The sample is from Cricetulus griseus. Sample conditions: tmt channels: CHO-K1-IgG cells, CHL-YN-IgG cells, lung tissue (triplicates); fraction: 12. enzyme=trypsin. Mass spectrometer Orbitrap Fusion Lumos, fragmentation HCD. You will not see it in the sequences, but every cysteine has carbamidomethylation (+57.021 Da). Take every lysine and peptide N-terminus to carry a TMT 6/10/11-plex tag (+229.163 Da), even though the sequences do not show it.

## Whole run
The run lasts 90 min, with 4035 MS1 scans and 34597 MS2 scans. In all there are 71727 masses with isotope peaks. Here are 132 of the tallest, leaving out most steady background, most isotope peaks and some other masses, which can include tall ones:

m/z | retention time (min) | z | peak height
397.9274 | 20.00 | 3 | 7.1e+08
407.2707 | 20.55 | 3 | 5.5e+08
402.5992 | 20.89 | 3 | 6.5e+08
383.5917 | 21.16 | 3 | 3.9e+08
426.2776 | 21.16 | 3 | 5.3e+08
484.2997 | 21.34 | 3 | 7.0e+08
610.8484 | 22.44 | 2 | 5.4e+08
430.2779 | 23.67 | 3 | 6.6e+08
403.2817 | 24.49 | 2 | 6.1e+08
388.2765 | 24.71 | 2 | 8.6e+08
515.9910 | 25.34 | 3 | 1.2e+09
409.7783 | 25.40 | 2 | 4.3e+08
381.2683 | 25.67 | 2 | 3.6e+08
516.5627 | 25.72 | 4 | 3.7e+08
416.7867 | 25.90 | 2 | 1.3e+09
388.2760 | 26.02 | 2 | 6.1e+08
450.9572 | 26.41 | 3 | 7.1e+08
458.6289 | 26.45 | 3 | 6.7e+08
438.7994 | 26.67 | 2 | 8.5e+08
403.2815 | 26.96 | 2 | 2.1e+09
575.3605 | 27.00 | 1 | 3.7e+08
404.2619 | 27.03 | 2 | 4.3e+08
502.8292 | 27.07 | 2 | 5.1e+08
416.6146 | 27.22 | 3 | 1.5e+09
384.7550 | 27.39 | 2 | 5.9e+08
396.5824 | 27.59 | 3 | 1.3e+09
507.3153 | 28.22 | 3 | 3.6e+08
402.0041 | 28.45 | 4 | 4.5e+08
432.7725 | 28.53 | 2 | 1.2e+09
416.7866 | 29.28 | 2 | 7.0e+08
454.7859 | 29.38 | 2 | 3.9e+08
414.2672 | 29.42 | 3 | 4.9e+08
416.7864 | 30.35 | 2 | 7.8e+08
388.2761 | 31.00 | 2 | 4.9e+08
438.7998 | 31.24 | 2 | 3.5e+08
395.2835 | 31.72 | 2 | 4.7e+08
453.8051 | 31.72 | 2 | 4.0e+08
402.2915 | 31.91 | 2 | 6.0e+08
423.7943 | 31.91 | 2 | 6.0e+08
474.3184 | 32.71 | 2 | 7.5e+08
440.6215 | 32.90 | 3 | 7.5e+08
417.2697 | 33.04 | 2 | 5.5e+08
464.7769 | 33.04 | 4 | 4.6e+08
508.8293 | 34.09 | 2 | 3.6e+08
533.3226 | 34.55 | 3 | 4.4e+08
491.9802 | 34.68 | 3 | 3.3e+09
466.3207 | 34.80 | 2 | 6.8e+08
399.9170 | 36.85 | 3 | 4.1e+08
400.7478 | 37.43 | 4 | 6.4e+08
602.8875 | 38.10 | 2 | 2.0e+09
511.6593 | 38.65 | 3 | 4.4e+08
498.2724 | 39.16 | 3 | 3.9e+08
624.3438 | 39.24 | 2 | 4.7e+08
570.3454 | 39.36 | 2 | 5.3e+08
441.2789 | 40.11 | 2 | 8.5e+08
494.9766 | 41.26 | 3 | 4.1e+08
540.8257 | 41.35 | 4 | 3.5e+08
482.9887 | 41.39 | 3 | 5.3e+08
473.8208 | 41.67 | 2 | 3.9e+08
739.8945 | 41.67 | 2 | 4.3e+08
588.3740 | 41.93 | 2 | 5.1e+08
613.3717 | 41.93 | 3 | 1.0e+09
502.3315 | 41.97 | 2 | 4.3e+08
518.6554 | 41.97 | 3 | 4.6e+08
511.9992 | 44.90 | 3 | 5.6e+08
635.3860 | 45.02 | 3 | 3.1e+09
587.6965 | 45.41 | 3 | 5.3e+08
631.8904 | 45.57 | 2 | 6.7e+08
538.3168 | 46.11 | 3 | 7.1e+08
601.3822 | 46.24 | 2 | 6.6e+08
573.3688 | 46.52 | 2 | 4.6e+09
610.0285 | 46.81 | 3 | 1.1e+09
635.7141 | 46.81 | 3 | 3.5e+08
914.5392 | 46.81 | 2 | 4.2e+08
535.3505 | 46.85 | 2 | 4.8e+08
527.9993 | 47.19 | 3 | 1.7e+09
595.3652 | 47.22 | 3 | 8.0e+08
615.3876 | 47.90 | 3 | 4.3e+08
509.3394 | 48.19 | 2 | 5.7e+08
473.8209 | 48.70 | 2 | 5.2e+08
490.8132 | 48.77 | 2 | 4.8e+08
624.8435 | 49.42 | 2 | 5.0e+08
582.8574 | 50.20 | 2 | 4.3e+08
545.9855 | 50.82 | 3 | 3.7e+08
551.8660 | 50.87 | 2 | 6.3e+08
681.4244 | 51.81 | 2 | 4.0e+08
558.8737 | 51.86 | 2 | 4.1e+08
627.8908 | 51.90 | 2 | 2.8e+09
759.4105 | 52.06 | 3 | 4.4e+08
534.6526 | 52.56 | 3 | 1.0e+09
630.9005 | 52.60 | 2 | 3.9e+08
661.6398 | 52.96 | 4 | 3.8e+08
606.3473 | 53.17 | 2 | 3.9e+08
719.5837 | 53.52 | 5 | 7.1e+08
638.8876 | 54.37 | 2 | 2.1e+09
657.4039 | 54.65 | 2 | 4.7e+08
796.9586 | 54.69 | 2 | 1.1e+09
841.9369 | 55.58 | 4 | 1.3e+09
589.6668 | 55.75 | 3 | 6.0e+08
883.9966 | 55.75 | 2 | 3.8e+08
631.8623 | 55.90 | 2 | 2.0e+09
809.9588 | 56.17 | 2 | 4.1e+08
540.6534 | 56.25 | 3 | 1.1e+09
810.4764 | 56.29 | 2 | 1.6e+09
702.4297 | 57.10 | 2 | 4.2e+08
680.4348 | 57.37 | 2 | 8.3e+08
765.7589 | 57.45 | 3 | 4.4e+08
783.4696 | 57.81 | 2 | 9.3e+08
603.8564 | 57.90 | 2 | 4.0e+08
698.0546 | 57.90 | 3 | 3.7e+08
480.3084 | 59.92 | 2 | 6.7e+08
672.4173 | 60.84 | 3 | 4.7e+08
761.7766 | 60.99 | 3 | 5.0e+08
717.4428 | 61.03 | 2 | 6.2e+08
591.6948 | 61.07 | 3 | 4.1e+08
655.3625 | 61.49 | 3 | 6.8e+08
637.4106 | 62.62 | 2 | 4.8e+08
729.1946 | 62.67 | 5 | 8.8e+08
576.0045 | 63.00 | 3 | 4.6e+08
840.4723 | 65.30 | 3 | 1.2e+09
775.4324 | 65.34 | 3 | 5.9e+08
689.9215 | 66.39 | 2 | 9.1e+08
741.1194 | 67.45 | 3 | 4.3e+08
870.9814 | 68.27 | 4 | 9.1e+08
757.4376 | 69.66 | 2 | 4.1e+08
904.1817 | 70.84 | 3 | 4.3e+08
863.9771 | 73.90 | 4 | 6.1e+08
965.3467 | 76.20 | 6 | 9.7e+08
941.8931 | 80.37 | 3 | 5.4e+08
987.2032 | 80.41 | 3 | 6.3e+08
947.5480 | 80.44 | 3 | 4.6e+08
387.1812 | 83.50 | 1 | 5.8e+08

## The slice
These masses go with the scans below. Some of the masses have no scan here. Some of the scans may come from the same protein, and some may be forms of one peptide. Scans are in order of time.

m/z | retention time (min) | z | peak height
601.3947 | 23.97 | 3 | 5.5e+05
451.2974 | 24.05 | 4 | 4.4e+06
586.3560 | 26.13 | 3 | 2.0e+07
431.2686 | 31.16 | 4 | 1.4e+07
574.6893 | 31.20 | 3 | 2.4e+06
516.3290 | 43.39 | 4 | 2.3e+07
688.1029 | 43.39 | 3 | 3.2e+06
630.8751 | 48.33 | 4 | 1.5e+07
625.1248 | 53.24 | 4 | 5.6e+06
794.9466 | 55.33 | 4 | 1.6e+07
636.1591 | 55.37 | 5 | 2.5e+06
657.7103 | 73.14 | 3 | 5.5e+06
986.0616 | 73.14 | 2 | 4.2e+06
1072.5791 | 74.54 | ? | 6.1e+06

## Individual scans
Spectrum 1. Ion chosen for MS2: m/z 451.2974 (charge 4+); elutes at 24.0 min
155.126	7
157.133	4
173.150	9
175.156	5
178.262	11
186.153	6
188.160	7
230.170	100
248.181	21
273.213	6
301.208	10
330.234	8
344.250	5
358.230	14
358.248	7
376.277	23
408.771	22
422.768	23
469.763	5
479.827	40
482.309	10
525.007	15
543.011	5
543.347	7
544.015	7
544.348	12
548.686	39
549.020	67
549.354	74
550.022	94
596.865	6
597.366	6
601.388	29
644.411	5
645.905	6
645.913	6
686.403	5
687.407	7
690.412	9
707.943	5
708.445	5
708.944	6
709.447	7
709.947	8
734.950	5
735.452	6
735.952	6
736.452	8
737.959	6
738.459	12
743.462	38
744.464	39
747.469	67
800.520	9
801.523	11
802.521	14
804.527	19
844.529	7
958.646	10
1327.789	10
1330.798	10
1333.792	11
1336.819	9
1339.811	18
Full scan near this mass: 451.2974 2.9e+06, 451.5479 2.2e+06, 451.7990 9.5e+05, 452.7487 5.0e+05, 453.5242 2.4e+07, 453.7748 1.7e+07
Possible peptides:
1. QKEPQKK 0.90
Ions assigned:
* 376.28 = y1+
* 958.65 = y4+
* 479.83 = y4++
* 544.35 = y5++
* 358.23 = b1+
* 358.25 = b2++
* 844.53 = b3+
* 422.77 = b3++
* 330.23 = a1+
* 230.17 = whole tag

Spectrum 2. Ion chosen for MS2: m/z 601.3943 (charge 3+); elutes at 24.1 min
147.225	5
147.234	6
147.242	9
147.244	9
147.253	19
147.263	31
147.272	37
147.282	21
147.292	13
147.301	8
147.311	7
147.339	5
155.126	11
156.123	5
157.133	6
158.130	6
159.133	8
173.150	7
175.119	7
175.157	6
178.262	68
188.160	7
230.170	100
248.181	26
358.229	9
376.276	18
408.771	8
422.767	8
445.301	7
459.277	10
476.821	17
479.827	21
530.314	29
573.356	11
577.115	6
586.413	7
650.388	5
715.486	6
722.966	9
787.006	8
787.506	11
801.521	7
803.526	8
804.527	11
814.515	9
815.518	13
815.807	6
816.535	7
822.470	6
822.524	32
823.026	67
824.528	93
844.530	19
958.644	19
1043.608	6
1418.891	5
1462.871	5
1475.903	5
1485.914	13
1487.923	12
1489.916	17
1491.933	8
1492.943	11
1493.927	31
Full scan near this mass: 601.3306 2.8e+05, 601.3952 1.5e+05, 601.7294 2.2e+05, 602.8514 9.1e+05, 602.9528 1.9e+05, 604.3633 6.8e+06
The same neutral mass as scan 1, in a different charge state and at about the same time. The peaks in common include that scan's b1+, b3+, b3++, y1+, y4+ and y4++.
Possible peptides:
1. QKEPQKK 0.70
Ions assigned:
* 376.28 = y1+
* 958.64 = y4+
* 479.83 = y4++
* 358.23 = b1+
* 715.49 = b2+
* 844.53 = b3+
* 422.77 = b3++
* 816.54 = a3+
* 230.17 = whole tag

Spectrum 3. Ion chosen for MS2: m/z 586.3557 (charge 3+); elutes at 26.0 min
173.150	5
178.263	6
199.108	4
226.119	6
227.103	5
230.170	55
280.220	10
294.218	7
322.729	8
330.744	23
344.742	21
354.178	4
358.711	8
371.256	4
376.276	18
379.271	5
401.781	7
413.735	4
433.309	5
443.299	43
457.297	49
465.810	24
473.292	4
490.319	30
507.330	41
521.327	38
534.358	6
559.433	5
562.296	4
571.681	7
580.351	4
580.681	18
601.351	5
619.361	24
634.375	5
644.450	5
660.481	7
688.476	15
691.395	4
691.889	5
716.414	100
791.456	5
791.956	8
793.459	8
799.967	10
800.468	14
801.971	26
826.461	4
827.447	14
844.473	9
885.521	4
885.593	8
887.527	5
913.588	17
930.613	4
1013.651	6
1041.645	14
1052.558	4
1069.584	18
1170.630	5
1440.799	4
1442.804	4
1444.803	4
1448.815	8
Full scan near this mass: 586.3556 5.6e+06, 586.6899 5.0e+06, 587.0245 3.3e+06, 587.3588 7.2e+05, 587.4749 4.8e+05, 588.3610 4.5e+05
Possible peptides:
1. KTPQQPENK 0.99
Ions assigned:
* 376.28 = y1+
* 490.32 = y2+
* 619.36 = y3+
* 716.41 = y4+
* 358.71 = y4++
* 844.47 = y5+
* 1069.58 = y7+
* 1170.63 = y8+
* 294.22 = b1++
* 688.48 = b2+
* 344.74 = b2++
* 913.59 = b4+
* 457.30 = b4++
* 1041.65 = b5+
* 521.33 = b5++
* 634.38 = b7++
* 691.40 = b8++
* 473.29 = y2-NH3+
* 601.35 = y3-H2O+
* 826.46 = y5-H2O+
* 827.45 = y5-NH3+
* 413.74 = y5-H2O++
* 1052.56 = y7-NH3+
* 559.43 = a1+
* 660.48 = a2+
* 885.59 = a4+
* 1013.65 = a5+
* 580.35 = precursor-H2O+++
* 580.68 = precursor-NH3+++
* 199.11 = internal-TP
* 226.12 = internal-PQ
* 227.10 = internal-PE
* 354.18 = internal-PQQ
* 230.17 = whole tag

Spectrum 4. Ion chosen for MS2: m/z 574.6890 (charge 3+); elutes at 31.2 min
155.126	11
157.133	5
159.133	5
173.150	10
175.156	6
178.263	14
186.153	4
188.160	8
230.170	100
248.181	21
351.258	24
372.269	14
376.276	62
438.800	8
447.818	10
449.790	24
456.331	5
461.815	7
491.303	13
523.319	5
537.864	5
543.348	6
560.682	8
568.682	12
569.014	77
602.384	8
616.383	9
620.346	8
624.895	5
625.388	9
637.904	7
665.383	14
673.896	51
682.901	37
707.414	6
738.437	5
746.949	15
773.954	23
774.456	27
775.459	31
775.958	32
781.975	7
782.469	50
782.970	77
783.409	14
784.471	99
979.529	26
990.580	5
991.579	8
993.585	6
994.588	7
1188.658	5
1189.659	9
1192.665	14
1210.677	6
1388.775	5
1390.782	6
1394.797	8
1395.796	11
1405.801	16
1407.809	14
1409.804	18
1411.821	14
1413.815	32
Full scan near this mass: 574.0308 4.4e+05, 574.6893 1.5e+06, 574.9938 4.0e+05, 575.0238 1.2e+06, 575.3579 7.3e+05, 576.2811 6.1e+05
Possible peptides:
1. KRPVYEDK 0.99
Ions assigned:
* 376.28 = y1+
* 491.30 = y2+
* 620.35 = y3+
* 783.41 = y4+
* 979.53 = y6+
* 372.27 = b2++
* 616.38 = b6++
* 673.90 = b7++
* 461.82 = b4-NH3++
* 543.35 = b5-NH3++
* 665.38 = b7-NH3++
* 568.68 = precursor-H2O+++
* 569.01 = precursor-NH3+++
* 230.17 = whole tag

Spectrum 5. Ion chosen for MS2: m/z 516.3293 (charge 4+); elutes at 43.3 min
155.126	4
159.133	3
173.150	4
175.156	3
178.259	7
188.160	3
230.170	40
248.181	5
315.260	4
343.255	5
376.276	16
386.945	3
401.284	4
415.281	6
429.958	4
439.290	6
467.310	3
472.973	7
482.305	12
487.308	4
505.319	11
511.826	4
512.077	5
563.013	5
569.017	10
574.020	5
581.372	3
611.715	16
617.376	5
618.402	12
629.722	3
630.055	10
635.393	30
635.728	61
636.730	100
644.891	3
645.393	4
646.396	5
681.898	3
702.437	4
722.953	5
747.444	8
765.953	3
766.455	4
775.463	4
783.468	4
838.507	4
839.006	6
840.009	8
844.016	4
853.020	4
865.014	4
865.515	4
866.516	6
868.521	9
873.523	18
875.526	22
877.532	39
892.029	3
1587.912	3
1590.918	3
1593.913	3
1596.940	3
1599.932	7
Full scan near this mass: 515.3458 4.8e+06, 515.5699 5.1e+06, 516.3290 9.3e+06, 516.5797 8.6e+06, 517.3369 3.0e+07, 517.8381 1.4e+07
Possible peptides:
1. LKEKEELEK 0.99
Ions assigned:
* 376.28 = y1+
* 505.32 = y2+
* 618.40 = y3+
* 747.44 = y4+
* 617.38 = y6++
* 681.90 = y7++
* 574.02 = y8+++
* 343.26 = b1+
* 415.28 = b3++
* 439.29 = b5+++
* 722.95 = b6++
* 482.31 = b6+++
* 844.02 = b8++
* 563.01 = b8+++
* 487.31 = y2-H2O+
* 315.26 = a1+
* 511.83 = precursor-H2O++++
* 512.08 = precursor-NH3++++
* 230.17 = whole tag

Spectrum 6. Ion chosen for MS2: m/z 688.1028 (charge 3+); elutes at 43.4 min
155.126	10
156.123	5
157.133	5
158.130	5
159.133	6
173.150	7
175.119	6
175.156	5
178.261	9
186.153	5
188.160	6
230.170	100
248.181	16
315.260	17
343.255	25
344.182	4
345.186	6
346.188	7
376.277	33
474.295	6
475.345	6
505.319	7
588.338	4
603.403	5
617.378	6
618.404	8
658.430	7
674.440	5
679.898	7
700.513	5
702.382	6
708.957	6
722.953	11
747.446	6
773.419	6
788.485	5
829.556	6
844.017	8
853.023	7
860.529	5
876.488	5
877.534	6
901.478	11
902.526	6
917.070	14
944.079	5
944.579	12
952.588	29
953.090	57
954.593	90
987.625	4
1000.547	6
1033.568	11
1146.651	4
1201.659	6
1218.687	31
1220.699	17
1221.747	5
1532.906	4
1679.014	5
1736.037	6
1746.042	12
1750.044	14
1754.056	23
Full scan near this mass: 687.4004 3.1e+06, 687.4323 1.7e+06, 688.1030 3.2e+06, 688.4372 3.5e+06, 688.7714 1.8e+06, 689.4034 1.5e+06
The same neutral mass as scan 5, in a different charge state and at about the same time. Shared peaks include scan 5's b1+, b6++, b8++, y1+, y2+, y3+, y4+ and y6++.
Possible peptides:
1. LKEKEELEK 0.99
Ions assigned:
* 376.28 = y1+
* 505.32 = y2+
* 618.40 = y3+
* 747.45 = y4+
* 876.49 = y5+
* 617.38 = y6++
* 860.53 = y8++
* 343.26 = b1+
* 700.51 = b2+
* 829.56 = b3+
* 658.43 = b5++
* 722.95 = b6++
* 844.02 = b8++
* 315.26 = a1+
* 230.17 = whole tag

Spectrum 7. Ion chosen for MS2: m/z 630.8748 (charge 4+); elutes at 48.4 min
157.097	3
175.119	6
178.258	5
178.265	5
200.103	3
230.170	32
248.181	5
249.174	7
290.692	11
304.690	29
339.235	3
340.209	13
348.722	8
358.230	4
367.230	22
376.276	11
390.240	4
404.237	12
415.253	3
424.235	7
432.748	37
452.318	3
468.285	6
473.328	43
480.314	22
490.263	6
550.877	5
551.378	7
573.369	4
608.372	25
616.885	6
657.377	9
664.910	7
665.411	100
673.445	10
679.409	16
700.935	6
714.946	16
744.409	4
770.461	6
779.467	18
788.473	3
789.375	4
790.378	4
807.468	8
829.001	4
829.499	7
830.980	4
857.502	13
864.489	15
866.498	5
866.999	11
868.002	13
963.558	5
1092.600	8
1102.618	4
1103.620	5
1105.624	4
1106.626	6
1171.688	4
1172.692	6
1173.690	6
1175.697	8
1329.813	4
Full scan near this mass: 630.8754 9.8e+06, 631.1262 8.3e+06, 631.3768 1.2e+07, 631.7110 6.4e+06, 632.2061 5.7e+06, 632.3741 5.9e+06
Possible peptides:
1. HLQAQGVEVPSKDSLPK 0.99
Ions assigned:
* 376.28 = y1+
* 473.33 = y2+
* 673.45 = y4+
* 788.47 = y5+
* 573.37 = y6++
* 616.89 = y7++
* 1329.81 = y8+
* 665.41 = y8++
* 714.95 = y9++
* 779.47 = y10++
* 829.00 = y11++
* 367.23 = b1+
* 480.31 = b2+
* 608.37 = b3+
* 304.69 = b3++
* 679.41 = b4+
* 340.21 = b4++
* 807.47 = b5+
* 404.24 = b5++
* 864.49 = b6+
* 432.75 = b6++
* 963.56 = b7+
* 1092.60 = b8+
* 770.46 = y5-H2O+
* 424.24 = b6-NH3++
* 339.24 = a1+
* 452.32 = a2+
* 157.10 = internal-GV
* 200.10 = internal-QA
* 657.38 = internal-PSKD
* 744.41 = internal-PSKDS
* 230.17 = whole tag
* 829.50 = y11++ iso1

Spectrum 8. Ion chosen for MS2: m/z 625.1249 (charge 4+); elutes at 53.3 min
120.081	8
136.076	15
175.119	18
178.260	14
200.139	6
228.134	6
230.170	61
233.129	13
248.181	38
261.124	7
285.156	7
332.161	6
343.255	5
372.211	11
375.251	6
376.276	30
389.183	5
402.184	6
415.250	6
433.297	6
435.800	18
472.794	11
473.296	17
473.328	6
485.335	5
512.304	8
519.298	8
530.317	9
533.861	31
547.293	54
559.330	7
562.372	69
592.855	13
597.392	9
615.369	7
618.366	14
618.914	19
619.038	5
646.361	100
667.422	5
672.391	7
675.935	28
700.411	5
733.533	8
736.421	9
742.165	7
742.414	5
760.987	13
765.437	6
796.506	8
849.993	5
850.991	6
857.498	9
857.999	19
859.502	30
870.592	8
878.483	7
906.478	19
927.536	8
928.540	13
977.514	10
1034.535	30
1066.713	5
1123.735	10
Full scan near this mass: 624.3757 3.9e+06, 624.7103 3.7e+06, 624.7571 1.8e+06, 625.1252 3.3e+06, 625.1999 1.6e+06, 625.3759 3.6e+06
Possible peptides:
1. TSEVPYAGINIGPVHKK 0.99
Ions assigned:
* 376.28 = y1+
* 733.53 = y2+
* 870.59 = y3+
* 435.80 = y3++
* 485.34 = y4++
* 1066.71 = y5+
* 533.86 = y5++
* 1123.74 = y6+
* 562.37 = y6++
* 375.25 = y6+++
* 618.91 = y7++
* 675.94 = y8++
* 760.99 = y10++
* 796.51 = y11++
* 547.29 = b3+
* 646.36 = b4+
* 906.48 = b6+
* 977.51 = b7+
* 1034.54 = b8+
* 667.42 = y8-NH3++
* 519.30 = a3+
* 618.37 = a4+
* 878.48 = a6+
* 200.14 = internal-IN-CO
* 228.13 = internal-IN
* 233.13 = internal-PY-CO
* 261.12 = internal-PY
* 285.16 = internal-GIN
* 332.16 = internal-PYA
* 389.18 = internal-PYAG
* 136.08 = imm(Y)
* 230.17 = whole tag

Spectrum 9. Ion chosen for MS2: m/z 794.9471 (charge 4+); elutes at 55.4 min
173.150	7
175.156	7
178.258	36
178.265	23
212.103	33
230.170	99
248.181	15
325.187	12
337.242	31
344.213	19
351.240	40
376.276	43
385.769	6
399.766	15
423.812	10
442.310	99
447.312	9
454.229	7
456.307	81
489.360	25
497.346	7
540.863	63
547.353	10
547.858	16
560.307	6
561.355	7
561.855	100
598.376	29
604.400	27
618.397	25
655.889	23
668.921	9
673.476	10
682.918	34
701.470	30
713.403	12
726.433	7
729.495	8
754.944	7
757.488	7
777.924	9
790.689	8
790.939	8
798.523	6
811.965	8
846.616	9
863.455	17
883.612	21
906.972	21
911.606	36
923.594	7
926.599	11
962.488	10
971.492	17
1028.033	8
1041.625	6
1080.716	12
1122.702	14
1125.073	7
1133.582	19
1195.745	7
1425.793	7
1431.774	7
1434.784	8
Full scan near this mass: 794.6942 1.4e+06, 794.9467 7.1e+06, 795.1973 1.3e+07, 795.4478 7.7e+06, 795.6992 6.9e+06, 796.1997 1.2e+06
Possible peptides:
1. NKPLPNIESGNEDDDSFKIK 0.99
Ions assigned:
* 376.28 = y1+
* 489.36 = y2+
* 846.62 = y3+
* 423.81 = y3++
* 497.35 = y4++
* 1080.72 = y5+
* 540.86 = y5++
* 1195.75 = y6+
* 598.38 = y6++
* 655.89 = y7++
* 1425.79 = y8+
* 713.40 = y8++
* 777.92 = y9++
* 863.46 = y11++
* 906.97 = y12++
* 971.49 = y13++
* 1028.03 = y14++
* 1133.58 = y16++
* 344.21 = b1+
* 701.47 = b2+
* 351.24 = b2++
* 798.52 = b3+
* 399.77 = b3++
* 911.61 = b4+
* 456.31 = b4++
* 1122.70 = b6+
* 561.86 = b6++
* 618.40 = b7++
* 682.92 = b8++
* 726.43 = b9++
* 754.94 = b10++
* 811.97 = b11++
* 962.49 = y13-H2O++
* 1125.07 = y16-NH3++
* 673.48 = a2+
* 883.61 = a4+
* 790.69 = precursor-NH3++++
* 212.10 = internal-PN
* 325.19 = internal-LPN
* 454.23 = internal-PNIE
* 230.17 = whole tag
* 790.94 = precursor-NH3++++ iso1

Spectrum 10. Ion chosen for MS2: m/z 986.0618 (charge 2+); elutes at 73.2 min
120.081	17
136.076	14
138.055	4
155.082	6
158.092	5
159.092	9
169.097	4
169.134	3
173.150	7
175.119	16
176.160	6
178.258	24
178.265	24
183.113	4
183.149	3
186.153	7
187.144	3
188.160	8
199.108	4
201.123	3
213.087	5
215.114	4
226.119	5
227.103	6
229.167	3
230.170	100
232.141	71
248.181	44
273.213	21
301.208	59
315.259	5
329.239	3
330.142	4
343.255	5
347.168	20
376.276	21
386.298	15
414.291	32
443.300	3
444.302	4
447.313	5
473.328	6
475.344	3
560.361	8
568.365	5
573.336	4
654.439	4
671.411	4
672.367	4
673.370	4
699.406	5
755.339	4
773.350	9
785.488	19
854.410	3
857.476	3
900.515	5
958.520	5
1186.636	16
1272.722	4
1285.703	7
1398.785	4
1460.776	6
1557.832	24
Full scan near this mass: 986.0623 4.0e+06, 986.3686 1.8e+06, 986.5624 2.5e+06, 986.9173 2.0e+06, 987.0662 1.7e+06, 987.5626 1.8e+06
Possible peptides:
1. ALPGMGTTIDVILIN[+0.9840]GR 0.99
Ions assigned:
* 175.12 = y1+
* 232.14 = y2+
* 347.17 = y3+
* 573.34 = y5+
* 785.49 = y7+
* 900.52 = y8+
* 1272.72 = y12+
* 1460.78 = y14+
* 1557.83 = y15+
* 301.21 = b1+
* 414.29 = b2+
* 568.37 = b4+
* 699.41 = b5+
* 857.48 = b7+
* 958.52 = b8+
* 1186.64 = b10+
* 1285.70 = b11+
* 1398.79 = b12+
* 158.09 = y1-NH3+
* 215.11 = y2-NH3+
* 330.14 = y3-NH3+
* 273.21 = a1+
* 386.30 = a2+
* 671.41 = a5+
* 155.08 = internal-PG
* 230.17 = whole tag

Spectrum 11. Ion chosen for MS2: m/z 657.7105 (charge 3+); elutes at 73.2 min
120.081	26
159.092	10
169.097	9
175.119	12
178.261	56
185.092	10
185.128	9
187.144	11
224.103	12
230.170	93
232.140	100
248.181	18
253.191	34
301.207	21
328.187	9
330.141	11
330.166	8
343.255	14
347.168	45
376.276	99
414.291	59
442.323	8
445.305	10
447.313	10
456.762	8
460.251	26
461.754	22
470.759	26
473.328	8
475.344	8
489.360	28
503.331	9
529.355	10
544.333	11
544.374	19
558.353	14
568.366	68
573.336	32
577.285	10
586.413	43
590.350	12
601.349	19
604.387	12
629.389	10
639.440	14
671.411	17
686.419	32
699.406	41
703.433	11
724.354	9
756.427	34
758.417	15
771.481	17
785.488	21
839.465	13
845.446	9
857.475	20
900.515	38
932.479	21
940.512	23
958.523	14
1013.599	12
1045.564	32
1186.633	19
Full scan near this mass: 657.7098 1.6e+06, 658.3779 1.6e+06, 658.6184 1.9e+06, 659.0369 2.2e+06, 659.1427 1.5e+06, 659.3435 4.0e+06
The same neutral mass as scan 10, in a different charge state and at about the same time. Shared peaks include that scan's b8+, b10+, y1+, y2+, y3+, y5+, y7+ and y8+.
Possible peptides:
1. ALPGMGTTIDVILIN[+0.9840]GR 0.99
Ions assigned:
* 175.12 = y1+
* 232.14 = y2+
* 347.17 = y3+
* 460.25 = y4+
* 573.34 = y5+
* 686.42 = y6+
* 785.49 = y7+
* 900.52 = y8+
* 1013.60 = y9+
* 301.21 = b1+
* 414.29 = b2+
* 568.37 = b4+
* 699.41 = b5+
* 756.43 = b6+
* 857.48 = b7+
* 958.52 = b8+
* 1186.63 = b10+
* 330.14 = y3-NH3+
* 839.47 = b7-H2O+
* 940.51 = b8-H2O+
* 671.41 = a5+
* 328.19 = internal-IDV
* 330.17 = internal-TID
* 230.17 = whole tag

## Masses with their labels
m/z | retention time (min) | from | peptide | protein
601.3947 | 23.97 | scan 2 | QKEPQKK (uncertain) | Eif5b, if the peptide is right
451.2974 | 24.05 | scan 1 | QKEPQKK | Eif5b
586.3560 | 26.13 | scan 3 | KTPQQPENK | Eif5b
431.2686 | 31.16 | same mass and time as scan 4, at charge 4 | KRPVYEDK | Eif5b
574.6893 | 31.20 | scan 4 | KRPVYEDK | Eif5b
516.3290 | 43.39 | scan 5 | LKEKEELEK | Eif5b
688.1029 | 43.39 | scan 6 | LKEKEELEK | Eif5b
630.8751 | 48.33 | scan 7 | HLQAQGVEVPSKDSLPK | Eif5b
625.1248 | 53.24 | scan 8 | TSEVPYAGINIGPVHKK | Eif5b
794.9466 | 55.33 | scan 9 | NKPLPNIESGNEDDDSFKIK | Eif5b
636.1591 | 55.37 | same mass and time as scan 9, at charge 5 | NKPLPNIESGNEDDDSFKIK | Eif5b
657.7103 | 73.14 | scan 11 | ALPGMGTTIDVILIN[+0.9840]GR | Eif5b
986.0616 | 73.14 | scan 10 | ALPGMGTTIDVILIN[+0.9840]GR | Eif5b
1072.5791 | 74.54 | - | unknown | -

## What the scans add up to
- Scans 1, 3, 4, 5, 6, 7, 8, 9, 10 and 11: 8 peptides of Eukaryotic translation initiation factor 5B (Eif5b, A0A8C2LV21). These scans cover residues 206-225, 252-260, 268-274, 423-447, 451-459, 862-878 and 997-1013 of its 1217 residues. Scan 2 may belong here too.